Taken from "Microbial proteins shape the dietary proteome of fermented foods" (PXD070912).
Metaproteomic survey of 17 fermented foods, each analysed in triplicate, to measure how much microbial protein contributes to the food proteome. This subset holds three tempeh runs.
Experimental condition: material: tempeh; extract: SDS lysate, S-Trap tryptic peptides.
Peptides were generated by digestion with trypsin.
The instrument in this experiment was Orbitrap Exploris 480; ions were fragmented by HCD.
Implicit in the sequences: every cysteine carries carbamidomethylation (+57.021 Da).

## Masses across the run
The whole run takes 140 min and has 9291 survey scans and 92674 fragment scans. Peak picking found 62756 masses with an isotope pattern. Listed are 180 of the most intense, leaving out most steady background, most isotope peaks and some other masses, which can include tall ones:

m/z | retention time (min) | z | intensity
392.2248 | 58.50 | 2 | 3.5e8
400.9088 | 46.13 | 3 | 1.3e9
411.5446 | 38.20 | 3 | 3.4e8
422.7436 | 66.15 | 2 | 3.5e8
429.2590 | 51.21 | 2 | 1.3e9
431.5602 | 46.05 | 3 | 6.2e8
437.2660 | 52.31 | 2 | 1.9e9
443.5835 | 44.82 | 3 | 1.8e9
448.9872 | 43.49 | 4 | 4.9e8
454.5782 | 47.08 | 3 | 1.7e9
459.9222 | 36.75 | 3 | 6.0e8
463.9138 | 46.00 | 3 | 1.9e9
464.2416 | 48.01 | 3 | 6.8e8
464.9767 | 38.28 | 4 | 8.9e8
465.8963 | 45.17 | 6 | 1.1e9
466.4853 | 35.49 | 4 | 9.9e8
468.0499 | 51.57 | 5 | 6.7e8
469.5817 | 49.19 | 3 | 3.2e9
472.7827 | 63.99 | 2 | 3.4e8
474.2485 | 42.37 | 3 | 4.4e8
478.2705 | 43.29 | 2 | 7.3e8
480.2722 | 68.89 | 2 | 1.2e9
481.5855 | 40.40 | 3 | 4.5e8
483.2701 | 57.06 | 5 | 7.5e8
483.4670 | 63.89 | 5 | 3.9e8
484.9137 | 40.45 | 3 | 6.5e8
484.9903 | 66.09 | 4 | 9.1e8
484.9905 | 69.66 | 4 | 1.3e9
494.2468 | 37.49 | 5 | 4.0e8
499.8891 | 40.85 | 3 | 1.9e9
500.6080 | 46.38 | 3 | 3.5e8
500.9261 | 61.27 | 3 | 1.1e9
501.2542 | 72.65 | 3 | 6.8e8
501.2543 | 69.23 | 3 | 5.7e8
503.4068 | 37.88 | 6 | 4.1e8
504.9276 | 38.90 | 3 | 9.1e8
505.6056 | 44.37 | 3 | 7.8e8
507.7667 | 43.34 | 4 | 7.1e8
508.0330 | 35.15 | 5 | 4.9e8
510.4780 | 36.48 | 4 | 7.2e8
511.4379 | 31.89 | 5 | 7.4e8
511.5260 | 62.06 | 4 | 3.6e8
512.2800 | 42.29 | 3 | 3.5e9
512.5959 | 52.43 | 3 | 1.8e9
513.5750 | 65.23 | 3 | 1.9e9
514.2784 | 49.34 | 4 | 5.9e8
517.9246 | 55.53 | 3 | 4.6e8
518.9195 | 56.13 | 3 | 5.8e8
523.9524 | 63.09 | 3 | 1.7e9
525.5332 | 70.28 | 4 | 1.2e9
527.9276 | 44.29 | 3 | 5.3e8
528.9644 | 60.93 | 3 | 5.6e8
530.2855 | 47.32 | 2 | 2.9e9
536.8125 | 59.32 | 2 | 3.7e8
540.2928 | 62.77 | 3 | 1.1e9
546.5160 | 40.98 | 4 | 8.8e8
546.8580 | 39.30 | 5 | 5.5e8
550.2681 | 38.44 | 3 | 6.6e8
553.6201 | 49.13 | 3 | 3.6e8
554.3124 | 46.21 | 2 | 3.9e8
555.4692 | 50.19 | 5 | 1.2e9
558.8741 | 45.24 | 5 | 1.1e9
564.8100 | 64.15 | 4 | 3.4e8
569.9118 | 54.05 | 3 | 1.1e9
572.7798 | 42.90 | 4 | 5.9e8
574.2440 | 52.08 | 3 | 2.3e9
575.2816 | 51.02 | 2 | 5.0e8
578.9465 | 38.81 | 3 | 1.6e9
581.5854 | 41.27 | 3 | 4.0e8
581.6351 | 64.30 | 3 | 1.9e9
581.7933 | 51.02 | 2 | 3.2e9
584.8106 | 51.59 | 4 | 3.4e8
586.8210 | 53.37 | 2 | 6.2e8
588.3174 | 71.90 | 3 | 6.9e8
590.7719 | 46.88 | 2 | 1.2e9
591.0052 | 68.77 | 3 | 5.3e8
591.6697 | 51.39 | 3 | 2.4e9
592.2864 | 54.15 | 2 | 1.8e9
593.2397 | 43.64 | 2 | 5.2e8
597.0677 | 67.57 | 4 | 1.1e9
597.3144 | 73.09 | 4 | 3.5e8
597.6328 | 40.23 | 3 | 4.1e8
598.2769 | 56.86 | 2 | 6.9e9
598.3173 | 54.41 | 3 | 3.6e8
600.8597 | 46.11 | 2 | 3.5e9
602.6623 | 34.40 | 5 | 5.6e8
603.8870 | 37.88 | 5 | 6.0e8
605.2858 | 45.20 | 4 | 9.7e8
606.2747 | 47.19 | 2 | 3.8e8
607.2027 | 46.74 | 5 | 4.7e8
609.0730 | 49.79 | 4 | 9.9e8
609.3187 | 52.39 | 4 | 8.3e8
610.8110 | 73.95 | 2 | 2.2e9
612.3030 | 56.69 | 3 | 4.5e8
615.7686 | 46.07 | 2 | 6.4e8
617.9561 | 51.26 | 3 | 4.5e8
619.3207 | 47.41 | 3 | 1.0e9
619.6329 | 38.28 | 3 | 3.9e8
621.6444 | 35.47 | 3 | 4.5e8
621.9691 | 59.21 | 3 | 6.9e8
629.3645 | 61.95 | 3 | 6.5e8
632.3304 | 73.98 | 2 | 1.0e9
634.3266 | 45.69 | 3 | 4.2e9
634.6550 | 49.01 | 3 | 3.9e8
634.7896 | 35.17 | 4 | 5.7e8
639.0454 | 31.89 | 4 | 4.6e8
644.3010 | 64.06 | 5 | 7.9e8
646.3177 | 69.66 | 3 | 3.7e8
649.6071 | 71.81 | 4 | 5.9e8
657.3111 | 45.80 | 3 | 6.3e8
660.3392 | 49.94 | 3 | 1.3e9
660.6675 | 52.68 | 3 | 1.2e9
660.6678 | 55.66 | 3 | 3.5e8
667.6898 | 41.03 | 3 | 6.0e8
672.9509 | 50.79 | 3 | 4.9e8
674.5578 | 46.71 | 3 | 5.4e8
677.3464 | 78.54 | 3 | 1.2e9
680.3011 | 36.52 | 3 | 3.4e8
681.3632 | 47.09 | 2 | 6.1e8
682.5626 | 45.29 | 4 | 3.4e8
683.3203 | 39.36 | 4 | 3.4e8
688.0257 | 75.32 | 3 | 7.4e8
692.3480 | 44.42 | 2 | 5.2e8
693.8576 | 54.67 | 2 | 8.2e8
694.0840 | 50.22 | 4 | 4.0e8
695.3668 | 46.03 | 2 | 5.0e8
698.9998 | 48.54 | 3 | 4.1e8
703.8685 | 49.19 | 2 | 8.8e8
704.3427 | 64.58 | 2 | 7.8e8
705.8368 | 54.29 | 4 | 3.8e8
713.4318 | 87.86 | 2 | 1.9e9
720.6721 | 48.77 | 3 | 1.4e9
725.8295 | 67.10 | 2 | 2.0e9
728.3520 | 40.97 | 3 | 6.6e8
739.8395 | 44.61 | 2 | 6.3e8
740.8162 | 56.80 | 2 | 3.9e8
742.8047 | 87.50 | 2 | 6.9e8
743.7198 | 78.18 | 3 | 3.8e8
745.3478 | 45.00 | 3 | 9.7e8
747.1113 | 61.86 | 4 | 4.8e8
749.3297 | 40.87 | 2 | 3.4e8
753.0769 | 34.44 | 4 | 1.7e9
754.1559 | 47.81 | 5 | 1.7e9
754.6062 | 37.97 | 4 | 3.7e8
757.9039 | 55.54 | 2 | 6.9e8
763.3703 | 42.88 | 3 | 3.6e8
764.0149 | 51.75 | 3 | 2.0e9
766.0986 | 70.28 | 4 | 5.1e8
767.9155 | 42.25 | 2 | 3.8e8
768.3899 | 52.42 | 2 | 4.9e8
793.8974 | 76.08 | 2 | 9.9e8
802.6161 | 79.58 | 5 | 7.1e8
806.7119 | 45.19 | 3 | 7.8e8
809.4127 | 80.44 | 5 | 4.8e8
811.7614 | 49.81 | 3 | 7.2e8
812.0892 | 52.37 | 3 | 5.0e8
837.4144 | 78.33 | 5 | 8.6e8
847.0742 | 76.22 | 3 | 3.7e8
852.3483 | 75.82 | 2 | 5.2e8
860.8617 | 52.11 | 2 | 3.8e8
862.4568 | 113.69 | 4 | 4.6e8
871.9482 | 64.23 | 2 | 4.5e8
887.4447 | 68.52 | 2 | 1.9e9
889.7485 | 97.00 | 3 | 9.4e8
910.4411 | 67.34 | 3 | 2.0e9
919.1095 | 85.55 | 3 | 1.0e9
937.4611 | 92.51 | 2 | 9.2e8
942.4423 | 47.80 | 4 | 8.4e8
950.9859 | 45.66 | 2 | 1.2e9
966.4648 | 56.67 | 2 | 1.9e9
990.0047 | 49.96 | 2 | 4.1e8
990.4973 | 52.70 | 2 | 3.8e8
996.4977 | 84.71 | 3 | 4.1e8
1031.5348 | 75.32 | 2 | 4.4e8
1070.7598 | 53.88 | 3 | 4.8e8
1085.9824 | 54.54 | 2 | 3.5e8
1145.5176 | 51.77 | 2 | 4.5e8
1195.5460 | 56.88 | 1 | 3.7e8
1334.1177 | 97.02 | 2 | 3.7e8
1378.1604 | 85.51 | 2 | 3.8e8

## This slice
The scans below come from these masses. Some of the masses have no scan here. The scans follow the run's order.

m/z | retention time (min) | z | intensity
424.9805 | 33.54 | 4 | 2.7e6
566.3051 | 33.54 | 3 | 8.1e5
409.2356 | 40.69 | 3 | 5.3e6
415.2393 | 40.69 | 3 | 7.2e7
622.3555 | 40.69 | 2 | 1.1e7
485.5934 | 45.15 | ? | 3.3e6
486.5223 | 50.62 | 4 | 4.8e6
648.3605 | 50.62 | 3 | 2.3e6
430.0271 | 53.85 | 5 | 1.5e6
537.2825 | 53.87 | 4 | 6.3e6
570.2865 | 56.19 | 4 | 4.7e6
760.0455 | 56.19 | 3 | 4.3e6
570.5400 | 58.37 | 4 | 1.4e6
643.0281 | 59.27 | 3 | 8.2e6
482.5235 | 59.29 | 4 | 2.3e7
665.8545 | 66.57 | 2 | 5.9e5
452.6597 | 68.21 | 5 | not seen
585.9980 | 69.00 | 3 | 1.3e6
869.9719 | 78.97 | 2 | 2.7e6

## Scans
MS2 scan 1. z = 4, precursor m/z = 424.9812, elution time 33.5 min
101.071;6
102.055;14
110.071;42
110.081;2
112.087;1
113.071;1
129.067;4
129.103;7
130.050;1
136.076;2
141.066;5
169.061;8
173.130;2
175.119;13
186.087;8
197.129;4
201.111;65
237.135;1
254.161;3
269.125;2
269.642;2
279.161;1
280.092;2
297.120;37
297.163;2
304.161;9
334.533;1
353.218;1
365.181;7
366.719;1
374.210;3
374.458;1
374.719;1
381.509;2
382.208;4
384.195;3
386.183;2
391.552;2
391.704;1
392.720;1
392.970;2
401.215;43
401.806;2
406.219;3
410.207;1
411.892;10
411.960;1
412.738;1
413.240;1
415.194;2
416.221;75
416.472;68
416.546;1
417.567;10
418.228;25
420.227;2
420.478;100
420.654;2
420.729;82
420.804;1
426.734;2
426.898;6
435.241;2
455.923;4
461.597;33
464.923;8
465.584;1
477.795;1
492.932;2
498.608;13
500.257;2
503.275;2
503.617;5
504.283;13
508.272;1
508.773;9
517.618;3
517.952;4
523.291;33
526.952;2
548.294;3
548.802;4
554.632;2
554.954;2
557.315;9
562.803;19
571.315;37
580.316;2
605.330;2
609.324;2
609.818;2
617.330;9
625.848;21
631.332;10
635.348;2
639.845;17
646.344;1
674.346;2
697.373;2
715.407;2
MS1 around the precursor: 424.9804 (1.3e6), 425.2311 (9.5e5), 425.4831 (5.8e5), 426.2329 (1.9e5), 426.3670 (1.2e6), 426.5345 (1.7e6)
Proposed sequence: EGQIPRPRPQHPER
Confidence in the match: confident
Other candidates: none in contention
What each peak is: 101.07 -> immonium Q; 102.06 -> a1; 110.07 -> immonium H; 112.09 -> immonium R-NH3; 169.06 -> b2-H2O; 175.12 -> y1; 186.09 -> int GQ; 201.11 -> y3++; 254.16 -> int PR; 269.64 -> y4++; 297.12 -> b3-H2O; 304.16 -> y2; 391.55 -> y9+++; 392.72 -> y13++++; 392.97 -> y13++++ isotope; 401.22 -> y3; 410.21 -> b4-H2O; 420.48 -> precursor-H2O++++; 420.73 -> precursor-NH3++++; 461.60 -> y11+++; 500.26 -> y8-NH3++; 504.28 -> y12+++; 508.27 -> b13+++; 508.77 -> y8++; 523.29 -> y13+++; 571.32 -> b10-H2O++; 580.32 -> b10++; 635.35 -> y10++; 639.85 -> b11-H2O++; 697.37 -> b12++

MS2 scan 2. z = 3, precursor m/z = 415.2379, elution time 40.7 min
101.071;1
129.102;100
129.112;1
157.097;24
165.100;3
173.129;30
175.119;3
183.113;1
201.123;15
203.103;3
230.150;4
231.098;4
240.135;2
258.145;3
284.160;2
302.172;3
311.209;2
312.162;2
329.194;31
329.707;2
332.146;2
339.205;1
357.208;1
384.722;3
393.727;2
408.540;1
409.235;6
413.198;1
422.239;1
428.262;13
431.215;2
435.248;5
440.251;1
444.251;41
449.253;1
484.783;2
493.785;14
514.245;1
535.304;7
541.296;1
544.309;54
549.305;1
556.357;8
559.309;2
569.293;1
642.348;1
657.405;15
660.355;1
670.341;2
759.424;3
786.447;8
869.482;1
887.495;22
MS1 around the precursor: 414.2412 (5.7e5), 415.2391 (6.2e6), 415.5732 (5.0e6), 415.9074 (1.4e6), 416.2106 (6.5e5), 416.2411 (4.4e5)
Proposed sequence: GVTVTETKVPGR
Confidence in the match: confident
Other candidates: none in contention
What each peak is: 129.10 -> a2; 129.11 -> immonium R; 157.10 -> b2; 165.10 -> y3++; 173.13 -> int VT-CO; 175.12 -> y1; 183.11 -> int VT-H2O; 201.12 -> int VT; 203.10 -> int TE-CO; 230.15 -> a3; 231.10 -> int TE; 240.14 -> b3-H2O; 258.15 -> b3; 284.16 -> int TVT-H2O; 302.17 -> int TVT; 329.19 -> y3; 332.15 -> int TET; 339.21 -> b4-H2O; 384.72 -> y7-H2O++; 393.73 -> y7++; 409.24 -> precursor-H2O+++; 428.26 -> y4; 431.22 -> int TVTE; 435.25 -> y8-H2O++; 440.25 -> b5-H2O; 444.25 -> y8++; 449.25 -> b9-H2O++; 484.78 -> y9-H2O++; 493.79 -> y9++; 535.30 -> b11++; 544.31 -> y10++; 556.36 -> y5; 569.29 -> b6-H2O; 657.41 -> y6; 670.34 -> b7-H2O; 786.45 -> y7; 869.48 -> y8-H2O; 887.50 -> y8

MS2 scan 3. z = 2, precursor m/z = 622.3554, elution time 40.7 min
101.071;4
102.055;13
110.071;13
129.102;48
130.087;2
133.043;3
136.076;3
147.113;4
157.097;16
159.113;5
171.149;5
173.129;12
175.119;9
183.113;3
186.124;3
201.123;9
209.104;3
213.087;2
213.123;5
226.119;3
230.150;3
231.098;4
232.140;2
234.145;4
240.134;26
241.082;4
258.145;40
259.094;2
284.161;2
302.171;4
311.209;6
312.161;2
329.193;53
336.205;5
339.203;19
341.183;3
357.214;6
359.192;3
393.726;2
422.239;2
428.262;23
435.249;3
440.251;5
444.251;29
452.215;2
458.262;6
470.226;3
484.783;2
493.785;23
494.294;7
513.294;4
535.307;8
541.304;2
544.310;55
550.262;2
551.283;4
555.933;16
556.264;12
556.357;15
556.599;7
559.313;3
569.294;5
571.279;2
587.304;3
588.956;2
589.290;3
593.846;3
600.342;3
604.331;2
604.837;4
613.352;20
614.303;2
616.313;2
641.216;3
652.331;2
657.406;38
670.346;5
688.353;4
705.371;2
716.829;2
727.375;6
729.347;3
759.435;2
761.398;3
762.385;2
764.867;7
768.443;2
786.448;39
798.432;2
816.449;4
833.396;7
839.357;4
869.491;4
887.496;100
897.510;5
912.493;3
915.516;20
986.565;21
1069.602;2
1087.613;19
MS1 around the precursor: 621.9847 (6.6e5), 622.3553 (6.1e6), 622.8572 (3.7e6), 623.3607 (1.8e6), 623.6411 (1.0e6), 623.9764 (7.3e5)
Same neutral mass as scan 2, at another charge and at about the same time. Recurring here: scan 2's y5, y6, y7, y7++, y8, y8++, y9++ and y10++.
Proposed sequence: GVTVTETKVPGR
Confidence in the match: confident
Other candidates: none in contention
What each peak is: 102.06 -> immonium E; 129.10 -> a2; 157.10 -> b2; 173.13 -> int VT-CO; 175.12 -> y1; 183.11 -> int VT-H2O; 201.12 -> int VT; 213.09 -> int TE-H2O; 230.15 -> a3; 231.10 -> int TE; 232.14 -> y2; 240.13 -> b3-H2O; 258.15 -> b3; 284.16 -> int TVT-H2O; 302.17 -> int TVT; 329.19 -> y3; 339.20 -> b4-H2O; 341.18 -> int ETK-H2O; 357.21 -> b4; 359.19 -> int ETK; 393.73 -> y7++; 428.26 -> y4; 435.25 -> y8-H2O++; 440.25 -> b5-H2O; 444.25 -> y8++; 458.26 -> b5; 484.78 -> y9-H2O++; 493.79 -> y9++; 544.31 -> y10++; 556.36 -> y5; 559.31 -> a6; 569.29 -> b6-H2O; 587.30 -> b6; 593.85 -> y11++; 613.35 -> precursor-H2O++; 657.41 -> y6; 670.35 -> b7-H2O; 688.35 -> b7; 768.44 -> y7-H2O; 786.45 -> y7; 798.43 -> b8-H2O; 816.45 -> b8; 869.49 -> y8-H2O; 887.50 -> y8; 897.51 -> b9-H2O; 915.52 -> b9; 986.57 -> y9; 1087.61 -> y10

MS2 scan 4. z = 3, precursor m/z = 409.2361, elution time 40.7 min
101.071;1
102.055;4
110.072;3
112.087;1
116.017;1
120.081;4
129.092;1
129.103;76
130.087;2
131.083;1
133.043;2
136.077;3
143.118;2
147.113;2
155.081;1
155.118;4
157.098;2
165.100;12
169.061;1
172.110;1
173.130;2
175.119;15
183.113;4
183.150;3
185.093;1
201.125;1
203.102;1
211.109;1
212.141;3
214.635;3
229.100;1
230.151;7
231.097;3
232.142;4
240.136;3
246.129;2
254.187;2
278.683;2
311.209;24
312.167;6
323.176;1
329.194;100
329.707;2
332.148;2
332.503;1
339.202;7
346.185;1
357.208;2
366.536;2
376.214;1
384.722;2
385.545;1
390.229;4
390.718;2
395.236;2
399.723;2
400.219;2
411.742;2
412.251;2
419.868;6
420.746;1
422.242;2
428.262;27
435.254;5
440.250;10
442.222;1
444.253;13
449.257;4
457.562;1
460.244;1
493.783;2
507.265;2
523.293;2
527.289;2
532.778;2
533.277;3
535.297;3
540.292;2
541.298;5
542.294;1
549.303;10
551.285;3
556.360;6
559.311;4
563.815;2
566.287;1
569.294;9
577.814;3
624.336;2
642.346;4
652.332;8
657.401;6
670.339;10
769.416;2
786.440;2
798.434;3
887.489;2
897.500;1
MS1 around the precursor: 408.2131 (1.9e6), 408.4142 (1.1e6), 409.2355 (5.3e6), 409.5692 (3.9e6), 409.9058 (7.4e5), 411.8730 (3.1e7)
Relative to scan 2, the neutral mass is about 18.01 Da lighter. The peaks in common include scan 2's y3++, y4, y5, y6, y7, y8, y8++ and y9++. Moved by the same mass, divided by the ion's charge: scan 2's b3 to 240.14, y10++ to 535.30.
Proposed sequence: GVT[-18.0106]VTETKVPGR
Confidence in the match: probable
Other candidates: none in contention
What each peak is: 102.06 -> immonium E; 112.09 -> immonium R-NH3; 129.10 -> a2; 155.08 -> int PG; 155.12 -> int VT[-18.0106]-CO; 157.10 -> b2; 165.10 -> y3++; 173.13 -> int VT-CO; 175.12 -> y1; 183.11 -> int VT[-18.0106]; 201.13 -> int VT; 203.10 -> int TE-CO; 212.14 -> a3; 214.64 -> y4++; 230.15 -> int TK; 231.10 -> int TE; 232.14 -> y2; 240.14 -> b3; 278.68 -> y5++; 311.21 -> a4; 312.17 -> y3-NH3; 329.19 -> y3; 332.15 -> int TET; 339.20 -> b4; 357.21 -> y10+++; 384.72 -> y7-H2O++; 390.23 -> y11+++; 390.72 -> b8-H2O++; 399.72 -> b8++; 422.24 -> b5-H2O; 428.26 -> y4; 435.25 -> y8-H2O++; 440.25 -> b5; 444.25 -> y8++; 449.26 -> b9++; 460.24 -> int TETK; 493.78 -> y9++; 535.30 -> y10++; 541.30 -> a6; 551.29 -> b6-H2O; 556.36 -> y5; 569.29 -> b6; 642.35 -> a7; 652.33 -> b7-H2O; 657.40 -> y6; 670.34 -> b7; 769.42 -> y7-NH3; 786.44 -> y7; 798.43 -> b8; 887.49 -> y8; 897.50 -> b9

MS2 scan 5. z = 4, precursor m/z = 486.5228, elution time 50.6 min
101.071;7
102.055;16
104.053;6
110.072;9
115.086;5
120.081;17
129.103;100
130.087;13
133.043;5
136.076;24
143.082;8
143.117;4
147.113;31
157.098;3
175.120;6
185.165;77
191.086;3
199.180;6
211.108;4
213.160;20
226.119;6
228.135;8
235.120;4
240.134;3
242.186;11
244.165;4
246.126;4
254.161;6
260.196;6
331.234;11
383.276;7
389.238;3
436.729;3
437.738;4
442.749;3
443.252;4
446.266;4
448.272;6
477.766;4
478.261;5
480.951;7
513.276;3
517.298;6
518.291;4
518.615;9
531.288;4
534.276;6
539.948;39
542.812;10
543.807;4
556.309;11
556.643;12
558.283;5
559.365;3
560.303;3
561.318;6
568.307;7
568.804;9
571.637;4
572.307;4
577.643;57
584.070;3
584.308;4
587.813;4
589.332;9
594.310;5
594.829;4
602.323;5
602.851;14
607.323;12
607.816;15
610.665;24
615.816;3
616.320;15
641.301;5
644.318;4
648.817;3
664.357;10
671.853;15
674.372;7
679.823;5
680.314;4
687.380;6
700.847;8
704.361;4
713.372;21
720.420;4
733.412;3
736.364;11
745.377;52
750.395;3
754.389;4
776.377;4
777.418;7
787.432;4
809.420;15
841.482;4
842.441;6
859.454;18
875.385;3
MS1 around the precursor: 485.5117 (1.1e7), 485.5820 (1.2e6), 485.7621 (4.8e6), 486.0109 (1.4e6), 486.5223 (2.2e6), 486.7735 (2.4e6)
Proposed sequence: LVIKM[+15.9949]EESRPGAVADALK
Confidence in the match: confident
Other candidates: none in contention
What each peak is: 102.06 -> immonium E; 104.05 -> immonium M; 129.10 -> y1-H2O; 130.09 -> y1-NH3; 147.11 -> y1; 185.17 -> a2; 213.16 -> b2; 226.12 -> int PGA; 228.14 -> int GAV; 242.19 -> y2-H2O; 254.16 -> int RP; 260.20 -> y2; 331.23 -> y3; 446.27 -> y4; 517.30 -> y5; 539.95 -> y15+++; 542.81 -> y11++; 577.64 -> y16+++; 610.67 -> y17+++; 664.36 -> b12++; 671.85 -> y13++; 713.37 -> y14-CH4SO++; 736.36 -> y14-H2O++; 745.38 -> y14++; 777.42 -> y15-CH4SO++; 809.42 -> y15++; 841.48 -> y9; 842.44 -> b16++; 859.45 -> b7

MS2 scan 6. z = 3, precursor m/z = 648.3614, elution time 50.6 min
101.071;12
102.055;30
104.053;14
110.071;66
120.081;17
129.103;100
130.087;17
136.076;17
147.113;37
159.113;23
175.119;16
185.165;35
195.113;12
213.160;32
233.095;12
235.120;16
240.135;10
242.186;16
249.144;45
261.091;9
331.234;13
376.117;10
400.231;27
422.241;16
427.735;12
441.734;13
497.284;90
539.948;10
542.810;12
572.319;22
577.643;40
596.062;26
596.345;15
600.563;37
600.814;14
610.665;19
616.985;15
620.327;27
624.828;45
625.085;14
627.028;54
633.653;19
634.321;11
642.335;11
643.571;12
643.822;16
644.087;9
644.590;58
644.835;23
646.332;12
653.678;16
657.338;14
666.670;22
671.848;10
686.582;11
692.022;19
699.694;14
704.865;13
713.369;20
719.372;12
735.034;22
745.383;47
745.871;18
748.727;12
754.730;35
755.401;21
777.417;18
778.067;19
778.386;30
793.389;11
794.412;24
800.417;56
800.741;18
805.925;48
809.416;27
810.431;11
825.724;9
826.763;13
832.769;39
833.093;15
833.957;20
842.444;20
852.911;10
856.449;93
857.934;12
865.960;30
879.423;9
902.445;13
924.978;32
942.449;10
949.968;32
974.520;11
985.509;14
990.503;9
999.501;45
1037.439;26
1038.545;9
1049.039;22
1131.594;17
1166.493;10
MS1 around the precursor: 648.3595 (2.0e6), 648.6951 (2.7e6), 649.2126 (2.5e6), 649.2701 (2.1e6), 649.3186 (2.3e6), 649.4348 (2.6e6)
The same neutral mass as scan 5, at another charge and at about the same time. The peaks in common include that scan's y1, y3, y11++, y13++, y15++, y15+++, y16+++ and y17+++.
Proposed sequence: LVIKM[+15.9949]EESRPGAVADALK
Confidence in the match: probable
Other candidates: none in contention
What each peak is: 102.06 -> immonium E; 104.05 -> immonium M; 129.10 -> y1-H2O; 130.09 -> y1-NH3; 147.11 -> y1; 185.17 -> a2; 213.16 -> b2; 242.19 -> y2-H2O; 331.23 -> y3; 539.95 -> y15+++; 542.81 -> y11++; 577.64 -> y16+++; 610.67 -> y17+++; 620.33 -> b11-NH3++; 627.03 -> precursor-CH4SO+++; 671.85 -> y13++; 777.42 -> y15-CH4SO++; 800.42 -> y15-H2O++; 809.42 -> y15++; 833.96 -> y16-CH4SO++; 842.44 -> b16++; 865.96 -> y16++

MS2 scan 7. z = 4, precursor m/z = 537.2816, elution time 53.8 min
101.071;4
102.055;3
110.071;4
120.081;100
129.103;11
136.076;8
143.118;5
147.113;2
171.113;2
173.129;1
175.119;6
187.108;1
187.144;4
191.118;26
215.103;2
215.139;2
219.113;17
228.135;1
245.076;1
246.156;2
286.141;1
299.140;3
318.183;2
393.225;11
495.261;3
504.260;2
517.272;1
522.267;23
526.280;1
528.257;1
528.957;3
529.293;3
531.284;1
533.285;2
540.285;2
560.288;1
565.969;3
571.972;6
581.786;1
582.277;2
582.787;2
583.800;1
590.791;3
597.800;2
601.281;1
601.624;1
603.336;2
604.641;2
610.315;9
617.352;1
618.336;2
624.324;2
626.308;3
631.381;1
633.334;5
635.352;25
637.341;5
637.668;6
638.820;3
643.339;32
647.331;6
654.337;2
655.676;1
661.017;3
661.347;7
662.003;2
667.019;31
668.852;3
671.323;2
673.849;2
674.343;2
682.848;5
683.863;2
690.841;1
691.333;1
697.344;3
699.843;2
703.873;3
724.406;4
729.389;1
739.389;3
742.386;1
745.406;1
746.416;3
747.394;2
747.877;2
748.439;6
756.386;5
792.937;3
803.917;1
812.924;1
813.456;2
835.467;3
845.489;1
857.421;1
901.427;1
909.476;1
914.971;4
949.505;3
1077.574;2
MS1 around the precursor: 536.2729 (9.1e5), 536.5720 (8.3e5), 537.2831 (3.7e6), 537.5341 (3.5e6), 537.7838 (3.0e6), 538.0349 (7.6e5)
Proposed sequence: FAVDEHNKKQNSLLEFAR
Confidence in the match: confident
Other candidates: none in contention
What each peak is: 101.07 -> immonium Q; 102.06 -> immonium E; 110.07 -> immonium H; 120.08 -> immonium F; 143.12 -> int AV-CO; 171.11 -> int AV; 175.12 -> y1; 187.11 -> int VD-CO; 191.12 -> a2; 215.10 -> int VD; 219.11 -> b2; 245.08 -> int DE; 246.16 -> y2; 286.14 -> int AVD; 318.18 -> b3; 393.23 -> y3; 504.26 -> y4-H2O; 522.27 -> y4; 528.96 -> y13+++; 529.29 -> y13+++ isotope; 571.97 -> y14+++; 590.79 -> b10-NH3++; 603.34 -> y10++; 610.32 -> y15+++; 635.35 -> y5; 643.34 -> y16+++; 667.02 -> y17+++; 690.84 -> b12-H2O++; 691.33 -> b12-NH3++; 699.84 -> b12++; 724.41 -> y12++; 747.88 -> b13-NH3++; 748.44 -> y6; 756.39 -> b13++; 792.94 -> y13++; 803.92 -> b14-H2O++; 812.92 -> b14++; 835.47 -> y7; 914.97 -> y15++; 949.51 -> y8; 1077.57 -> y9

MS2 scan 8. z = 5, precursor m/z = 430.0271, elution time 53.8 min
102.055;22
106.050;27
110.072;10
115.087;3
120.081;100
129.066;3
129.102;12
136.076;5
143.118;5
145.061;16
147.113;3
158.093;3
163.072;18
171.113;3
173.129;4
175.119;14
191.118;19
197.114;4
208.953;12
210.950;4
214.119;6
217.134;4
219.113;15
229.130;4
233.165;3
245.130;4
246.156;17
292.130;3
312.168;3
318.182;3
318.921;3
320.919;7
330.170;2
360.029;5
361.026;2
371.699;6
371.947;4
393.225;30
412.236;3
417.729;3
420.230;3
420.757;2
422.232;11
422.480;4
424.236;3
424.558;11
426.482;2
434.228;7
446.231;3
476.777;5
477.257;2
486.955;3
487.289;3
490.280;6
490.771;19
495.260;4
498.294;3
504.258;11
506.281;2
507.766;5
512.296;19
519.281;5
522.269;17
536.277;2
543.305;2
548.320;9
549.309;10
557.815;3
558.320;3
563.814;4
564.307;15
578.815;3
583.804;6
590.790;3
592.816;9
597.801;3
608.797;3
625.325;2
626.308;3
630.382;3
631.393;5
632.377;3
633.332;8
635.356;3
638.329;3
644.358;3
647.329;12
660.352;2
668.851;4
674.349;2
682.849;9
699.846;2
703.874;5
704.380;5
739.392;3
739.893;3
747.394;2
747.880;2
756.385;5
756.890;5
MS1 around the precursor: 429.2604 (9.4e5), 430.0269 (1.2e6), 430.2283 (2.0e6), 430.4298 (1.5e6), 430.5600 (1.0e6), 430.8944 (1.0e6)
The same neutral mass as scan 7, in a different charge state and at about the same time. The peaks in common include that scan's b3, b12++, b13++, y1, y2, y3, y4 and y5.
Proposed sequence: FAVDEHNKKQNSLLEFAR
Confidence in the match: probable
Other candidates: none in contention
What each peak is: 102.06 -> immonium E; 110.07 -> immonium H; 120.08 -> immonium F; 158.09 -> y1-NH3; 175.12 -> y1; 191.12 -> a2; 197.11 -> y3++; 219.11 -> b2; 229.13 -> y2-NH3; 246.16 -> y2; 318.18 -> b3; 393.23 -> y3; 504.26 -> y4-H2O; 522.27 -> y4; 590.79 -> b10-NH3++; 635.36 -> y5; 699.85 -> b12++; 756.39 -> b13++; 756.89 -> b13++ isotope

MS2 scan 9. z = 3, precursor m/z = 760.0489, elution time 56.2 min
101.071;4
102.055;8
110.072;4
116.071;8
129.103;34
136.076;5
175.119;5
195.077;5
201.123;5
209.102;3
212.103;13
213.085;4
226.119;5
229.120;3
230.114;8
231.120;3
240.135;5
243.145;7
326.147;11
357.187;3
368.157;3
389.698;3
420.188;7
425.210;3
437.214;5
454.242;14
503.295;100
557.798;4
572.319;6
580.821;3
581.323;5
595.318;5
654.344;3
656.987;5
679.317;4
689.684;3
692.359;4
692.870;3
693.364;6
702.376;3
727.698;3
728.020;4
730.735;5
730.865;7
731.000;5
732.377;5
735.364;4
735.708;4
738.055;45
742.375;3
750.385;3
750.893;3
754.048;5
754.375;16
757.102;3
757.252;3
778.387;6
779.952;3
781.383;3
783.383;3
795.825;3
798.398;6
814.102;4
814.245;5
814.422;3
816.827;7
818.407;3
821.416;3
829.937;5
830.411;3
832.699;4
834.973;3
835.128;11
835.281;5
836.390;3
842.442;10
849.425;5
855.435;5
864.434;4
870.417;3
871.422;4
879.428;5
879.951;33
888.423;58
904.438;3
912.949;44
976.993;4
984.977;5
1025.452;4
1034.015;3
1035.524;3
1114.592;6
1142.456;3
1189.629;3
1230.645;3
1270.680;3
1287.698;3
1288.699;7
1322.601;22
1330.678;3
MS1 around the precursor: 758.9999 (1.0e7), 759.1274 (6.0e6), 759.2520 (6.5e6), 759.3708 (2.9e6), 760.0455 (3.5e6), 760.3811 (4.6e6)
Proposed sequence: HAVENGAVAVSEPELKEWGQK
Confidence in the match: probable
Other candidates: none in contention
What each peak is: 101.07 -> immonium Q; 102.06 -> immonium E; 110.07 -> immonium H; 129.10 -> y1-H2O; 209.10 -> b2; 389.70 -> b8++; 425.21 -> b9++; 437.21 -> b4; 557.80 -> y9++; 679.32 -> b7; 742.38 -> y13-NH3++; 750.89 -> y13++; 754.05 -> precursor-H2O+++; 754.38 -> precursor-NH3+++; 778.39 -> b8; 849.43 -> b9; 855.44 -> y16-H2O++; 912.95 -> y17-NH3++; 976.99 -> y18-H2O++; 1035.52 -> b11; 1114.59 -> y9; 1330.68 -> y11

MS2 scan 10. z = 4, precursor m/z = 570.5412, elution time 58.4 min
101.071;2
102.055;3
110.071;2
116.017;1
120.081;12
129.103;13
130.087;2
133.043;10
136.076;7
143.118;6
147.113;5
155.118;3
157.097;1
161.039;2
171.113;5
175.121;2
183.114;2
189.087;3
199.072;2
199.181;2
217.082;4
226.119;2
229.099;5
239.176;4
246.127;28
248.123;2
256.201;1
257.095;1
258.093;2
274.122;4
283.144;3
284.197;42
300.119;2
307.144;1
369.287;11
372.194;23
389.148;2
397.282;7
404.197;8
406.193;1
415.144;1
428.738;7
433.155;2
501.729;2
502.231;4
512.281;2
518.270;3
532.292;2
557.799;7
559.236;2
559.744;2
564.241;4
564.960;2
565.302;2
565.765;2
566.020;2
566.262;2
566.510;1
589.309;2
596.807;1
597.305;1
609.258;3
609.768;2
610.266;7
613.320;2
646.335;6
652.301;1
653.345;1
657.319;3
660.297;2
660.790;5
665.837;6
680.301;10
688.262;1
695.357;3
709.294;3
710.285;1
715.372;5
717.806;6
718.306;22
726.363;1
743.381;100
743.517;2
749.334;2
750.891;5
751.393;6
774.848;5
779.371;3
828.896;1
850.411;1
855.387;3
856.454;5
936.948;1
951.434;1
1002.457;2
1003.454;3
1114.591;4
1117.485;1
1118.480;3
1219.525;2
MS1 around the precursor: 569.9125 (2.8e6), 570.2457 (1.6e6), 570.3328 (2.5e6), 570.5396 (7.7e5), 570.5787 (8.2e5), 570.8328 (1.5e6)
Compared with scan 9, the neutral mass is about 1.01 Da heavier. Shared peaks include that scan's y9, y9++ and y13++.
Proposed sequence: HAVEN[+0.9840]GAVAVSEPELKEWGQK
Confidence in the match: likely
Other candidates: none in contention
What each peak is: 101.07 -> immonium Q; 102.06 -> immonium E; 110.07 -> immonium H; 129.10 -> y1-H2O; 130.09 -> y1-NH3; 147.11 -> y1; 518.27 -> y4; 557.80 -> y9++; 609.26 -> b6; 613.32 -> y10-H2O++; 652.30 -> a7; 657.32 -> y11-NH3++; 665.84 -> y11++; 680.30 -> b7; 715.37 -> y12++; 750.89 -> y13++; 751.39 -> y13++ isotope; 779.37 -> b8; 850.41 -> b9; 1114.59 -> y9

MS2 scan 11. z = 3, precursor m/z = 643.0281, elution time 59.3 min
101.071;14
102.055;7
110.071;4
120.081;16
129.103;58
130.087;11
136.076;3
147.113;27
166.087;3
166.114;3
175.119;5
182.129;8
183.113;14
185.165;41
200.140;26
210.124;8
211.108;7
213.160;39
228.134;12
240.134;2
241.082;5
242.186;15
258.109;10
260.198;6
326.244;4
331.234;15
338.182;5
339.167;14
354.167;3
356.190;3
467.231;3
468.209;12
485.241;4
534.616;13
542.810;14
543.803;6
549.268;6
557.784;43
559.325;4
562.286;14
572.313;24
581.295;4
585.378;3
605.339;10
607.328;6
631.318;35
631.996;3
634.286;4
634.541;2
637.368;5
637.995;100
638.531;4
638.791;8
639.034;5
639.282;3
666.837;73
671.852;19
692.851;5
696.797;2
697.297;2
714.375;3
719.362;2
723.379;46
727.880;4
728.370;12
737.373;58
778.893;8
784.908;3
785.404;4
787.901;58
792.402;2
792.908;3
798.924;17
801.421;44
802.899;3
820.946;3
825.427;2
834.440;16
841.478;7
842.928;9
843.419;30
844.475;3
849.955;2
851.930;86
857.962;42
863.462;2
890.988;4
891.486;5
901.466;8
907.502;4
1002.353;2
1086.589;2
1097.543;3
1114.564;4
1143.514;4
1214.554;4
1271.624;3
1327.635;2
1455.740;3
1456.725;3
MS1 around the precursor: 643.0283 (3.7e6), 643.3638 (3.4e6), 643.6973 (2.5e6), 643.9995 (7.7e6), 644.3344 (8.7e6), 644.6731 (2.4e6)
Relative to scan 5, this peptide measures about 16.00 Da lighter. Recurring here: scan 5's b2, y1, y2, y3, y9, y11++ and y13++. Moved by the same mass, divided by the ion's charge: scan 5's b16++ to 834.44, y14++ to 737.37, y15++ to 801.42, y15+++ to 534.62, y16+++ to 572.31.
Proposed sequence: LVIKMEESRPGAVADALK
Confidence in the match: confident
Other candidates: none in contention
What each peak is: 102.06 -> immonium E; 129.10 -> y1-H2O; 130.09 -> y1-NH3; 147.11 -> y1; 185.17 -> a2; 213.16 -> b2; 228.13 -> int GAV; 242.19 -> y2-H2O; 258.11 -> int ADA; 260.20 -> y2; 326.24 -> b3; 331.23 -> y3; 534.62 -> y15+++; 542.81 -> y11++; 543.80 -> b9++; 572.31 -> y16+++; 585.38 -> b5; 607.33 -> y12++; 671.85 -> y13++; 728.37 -> y14-H2O++; 737.37 -> y14++; 792.91 -> y15-NH3++; 798.92 -> b15++; 801.42 -> y15++; 834.44 -> b16++; 841.48 -> y9; 857.96 -> y16++; 890.99 -> b17++; 891.49 -> b17++ isotope; 907.50 -> y17++; 1086.59 -> b9; 1455.74 -> y14-H2O; 1456.73 -> y14-NH3

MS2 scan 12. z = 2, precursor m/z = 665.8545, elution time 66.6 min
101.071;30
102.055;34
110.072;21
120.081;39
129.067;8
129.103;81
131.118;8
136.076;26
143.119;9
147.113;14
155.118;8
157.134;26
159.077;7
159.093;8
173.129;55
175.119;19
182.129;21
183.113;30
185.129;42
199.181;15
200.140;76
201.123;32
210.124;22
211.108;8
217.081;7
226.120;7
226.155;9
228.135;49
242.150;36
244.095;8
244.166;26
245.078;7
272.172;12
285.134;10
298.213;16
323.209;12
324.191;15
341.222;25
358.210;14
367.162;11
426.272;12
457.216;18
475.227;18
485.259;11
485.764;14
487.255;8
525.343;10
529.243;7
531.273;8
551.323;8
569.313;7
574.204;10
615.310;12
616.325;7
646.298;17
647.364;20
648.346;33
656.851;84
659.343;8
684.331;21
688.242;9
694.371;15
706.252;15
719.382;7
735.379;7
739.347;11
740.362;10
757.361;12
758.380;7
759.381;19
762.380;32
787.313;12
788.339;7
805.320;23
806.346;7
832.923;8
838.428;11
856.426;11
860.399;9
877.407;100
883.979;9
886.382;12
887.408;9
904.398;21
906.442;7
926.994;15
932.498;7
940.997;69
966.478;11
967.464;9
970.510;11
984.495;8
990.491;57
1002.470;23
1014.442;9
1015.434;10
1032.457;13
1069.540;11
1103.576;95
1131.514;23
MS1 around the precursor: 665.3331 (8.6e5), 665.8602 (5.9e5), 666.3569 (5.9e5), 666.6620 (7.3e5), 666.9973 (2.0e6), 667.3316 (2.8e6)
Proposed sequence: QVLIDFQENPK
Confidence in the match: confident
Other candidates: none in contention
What each peak is: 101.07 -> a1; 102.06 -> immonium E; 120.08 -> immonium F; 129.10 -> y1-H2O; 147.11 -> y1; 200.14 -> a2; 210.12 -> b2-H2O; 211.11 -> b2-NH3; 226.16 -> y2-H2O; 228.14 -> b2; 244.17 -> y2; 323.21 -> b3-H2O; 324.19 -> b3-NH3; 341.22 -> b3; 358.21 -> y3; 487.26 -> y4; 551.32 -> b5-H2O; 615.31 -> y5; 656.85 -> precursor-H2O++; 762.38 -> y6; 877.41 -> y7; 990.49 -> y8; 1069.54 -> b9-H2O; 1103.58 -> y9

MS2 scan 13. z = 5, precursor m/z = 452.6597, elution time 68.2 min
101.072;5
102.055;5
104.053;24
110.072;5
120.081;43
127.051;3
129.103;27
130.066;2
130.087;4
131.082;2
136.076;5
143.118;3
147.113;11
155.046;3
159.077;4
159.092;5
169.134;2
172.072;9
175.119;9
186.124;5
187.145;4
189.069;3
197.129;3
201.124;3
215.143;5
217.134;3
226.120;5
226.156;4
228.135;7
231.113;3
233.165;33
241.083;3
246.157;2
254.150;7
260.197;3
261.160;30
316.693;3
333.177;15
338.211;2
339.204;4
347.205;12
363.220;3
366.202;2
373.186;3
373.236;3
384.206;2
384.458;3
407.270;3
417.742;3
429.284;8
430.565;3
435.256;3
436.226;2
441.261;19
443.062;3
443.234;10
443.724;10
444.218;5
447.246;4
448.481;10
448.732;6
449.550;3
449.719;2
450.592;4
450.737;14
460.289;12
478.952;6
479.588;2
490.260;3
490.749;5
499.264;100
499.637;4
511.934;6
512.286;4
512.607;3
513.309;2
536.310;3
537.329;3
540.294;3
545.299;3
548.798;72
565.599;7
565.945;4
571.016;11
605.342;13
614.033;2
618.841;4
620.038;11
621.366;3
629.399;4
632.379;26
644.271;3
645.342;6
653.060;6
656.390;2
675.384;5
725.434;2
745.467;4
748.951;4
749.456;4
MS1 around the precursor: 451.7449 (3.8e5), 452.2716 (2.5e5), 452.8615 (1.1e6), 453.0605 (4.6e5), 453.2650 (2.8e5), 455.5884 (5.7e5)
Proposed sequence: MGNVFTIGKGTKPWISLPKGK
Confidence in the match: confident
Other candidates: none in contention
What each peak is: 104.05 -> immonium M; 120.08 -> immonium F; 129.10 -> y1-H2O; 130.09 -> y1-NH3; 147.11 -> y1; 159.09 -> immonium W; 186.12 -> y2-H2O; 189.07 -> b2; 215.14 -> y4++; 429.28 -> y4; 499.64 -> y14+++; 513.31 -> y9++; 537.33 -> y15+++; 571.02 -> y16+++; 620.04 -> y17+++; 629.40 -> y6; 653.06 -> y18+++; 656.39 -> y12++; 748.95 -> y14++; 749.46 -> y14++ isotope

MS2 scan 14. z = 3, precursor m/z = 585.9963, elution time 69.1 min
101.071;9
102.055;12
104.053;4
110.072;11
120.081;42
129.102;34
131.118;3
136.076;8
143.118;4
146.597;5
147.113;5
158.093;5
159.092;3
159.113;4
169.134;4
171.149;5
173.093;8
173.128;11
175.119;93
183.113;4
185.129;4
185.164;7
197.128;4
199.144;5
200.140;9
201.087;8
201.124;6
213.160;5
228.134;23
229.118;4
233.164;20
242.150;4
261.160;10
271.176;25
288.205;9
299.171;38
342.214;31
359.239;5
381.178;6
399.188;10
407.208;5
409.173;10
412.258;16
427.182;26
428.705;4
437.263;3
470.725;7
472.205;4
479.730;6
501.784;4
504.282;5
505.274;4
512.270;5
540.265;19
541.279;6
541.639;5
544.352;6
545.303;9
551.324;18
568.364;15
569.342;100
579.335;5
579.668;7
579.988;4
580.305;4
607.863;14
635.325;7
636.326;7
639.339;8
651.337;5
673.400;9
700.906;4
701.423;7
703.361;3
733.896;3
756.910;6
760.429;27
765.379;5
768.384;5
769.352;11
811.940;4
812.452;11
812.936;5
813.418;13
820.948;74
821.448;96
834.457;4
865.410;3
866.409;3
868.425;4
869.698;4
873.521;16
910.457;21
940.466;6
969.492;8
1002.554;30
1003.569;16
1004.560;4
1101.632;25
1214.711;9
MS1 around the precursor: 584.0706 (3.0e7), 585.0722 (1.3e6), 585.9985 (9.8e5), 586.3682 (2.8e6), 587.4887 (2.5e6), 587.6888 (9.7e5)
Proposed sequence: QQEGVIVELSKEQIR
Confidence in the match: possible
Other candidates: QQEGVIVEISKEQIR, possible
What each peak is, taking the likeliest candidate: 101.07 -> a1; 102.06 -> immonium E; 158.09 -> y1-NH3; 175.12 -> y1; 271.18 -> y2-NH3; 288.21 -> y2; 437.26 -> y7++; 501.78 -> y8++; 545.30 -> y4; 551.32 -> y9++; 579.99 -> precursor-H2O+++; 580.31 -> precursor-NH3+++; 607.86 -> y10++; 673.40 -> y5; 760.43 -> y6; 866.41 -> b8-NH3; 873.52 -> y7; 1002.55 -> y8; 1101.63 -> y9; 1214.71 -> y10

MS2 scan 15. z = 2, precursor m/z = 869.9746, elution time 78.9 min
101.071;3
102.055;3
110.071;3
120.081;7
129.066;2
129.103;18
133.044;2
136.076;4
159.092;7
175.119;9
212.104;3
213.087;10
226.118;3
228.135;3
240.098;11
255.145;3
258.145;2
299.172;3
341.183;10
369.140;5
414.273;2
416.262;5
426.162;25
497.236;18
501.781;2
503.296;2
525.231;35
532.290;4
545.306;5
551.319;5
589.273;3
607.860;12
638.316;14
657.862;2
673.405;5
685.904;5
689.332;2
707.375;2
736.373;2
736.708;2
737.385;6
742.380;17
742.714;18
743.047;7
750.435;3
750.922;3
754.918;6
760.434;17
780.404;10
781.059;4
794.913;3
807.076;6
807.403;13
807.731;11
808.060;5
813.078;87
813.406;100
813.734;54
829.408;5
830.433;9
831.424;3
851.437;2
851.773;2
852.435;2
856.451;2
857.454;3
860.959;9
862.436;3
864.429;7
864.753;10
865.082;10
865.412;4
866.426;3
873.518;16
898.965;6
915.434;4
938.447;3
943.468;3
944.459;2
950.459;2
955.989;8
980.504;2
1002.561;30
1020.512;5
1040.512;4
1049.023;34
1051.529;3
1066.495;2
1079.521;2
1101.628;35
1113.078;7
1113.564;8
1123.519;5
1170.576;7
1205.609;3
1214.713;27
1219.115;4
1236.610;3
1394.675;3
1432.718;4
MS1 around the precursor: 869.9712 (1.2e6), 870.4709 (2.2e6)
Proposed sequence: [-17.0265]-QQEGVIVELSKEQIR
Confidence in the match: possible
Other candidates: [-17.0265]-QQEGVIVEISKEQIR, possible
What each peak is, taking the likeliest candidate: 101.07 -> immonium Q; 102.06 -> immonium E; 175.12 -> y1; 212.10 -> a2; 240.10 -> b2; 369.14 -> b3; 416.26 -> y3; 426.16 -> b4; 497.24 -> a5; 501.78 -> y8++; 525.23 -> b5; 545.31 -> y4; 551.32 -> y9++; 607.86 -> y10++; 638.32 -> b6; 673.41 -> y5; 685.90 -> y12++; 737.39 -> b7; 760.43 -> y6; 860.96 -> precursor-H2O++; 866.43 -> b8; 873.52 -> y7; 1002.56 -> y8; 1101.63 -> y9; 1214.71 -> y10

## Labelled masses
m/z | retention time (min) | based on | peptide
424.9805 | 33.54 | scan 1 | EGQIPRPRPQHPER
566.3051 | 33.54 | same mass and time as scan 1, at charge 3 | EGQIPRPRPQHPER
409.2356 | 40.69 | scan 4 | GVT[-18.0106]VTETKVPGR
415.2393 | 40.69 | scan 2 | GVTVTETKVPGR
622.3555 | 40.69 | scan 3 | GVTVTETKVPGR
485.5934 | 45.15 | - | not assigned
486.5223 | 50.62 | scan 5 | LVIKM[+15.9949]EESRPGAVADALK
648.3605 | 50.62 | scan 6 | LVIKM[+15.9949]EESRPGAVADALK
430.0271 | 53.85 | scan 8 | FAVDEHNKKQNSLLEFAR
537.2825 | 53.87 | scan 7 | FAVDEHNKKQNSLLEFAR
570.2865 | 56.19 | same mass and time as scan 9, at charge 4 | HAVENGAVAVSEPELKEWGQK
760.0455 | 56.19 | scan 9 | HAVENGAVAVSEPELKEWGQK
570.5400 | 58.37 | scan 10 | HAVEN[+0.9840]GAVAVSEPELKEWGQK (uncertain)
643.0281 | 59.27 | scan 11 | LVIKMEESRPGAVADALK
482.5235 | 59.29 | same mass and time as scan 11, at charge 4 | LVIKMEESRPGAVADALK
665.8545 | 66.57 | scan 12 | QVLIDFQENPK
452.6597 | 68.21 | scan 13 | MGNVFTIGKGTKPWISLPKGK
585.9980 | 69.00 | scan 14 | QQEGVIVELSKEQIR (I or L uncertain)
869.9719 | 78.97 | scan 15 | [-17.0265]-QQEGVIVELSKEQIR (I or L uncertain)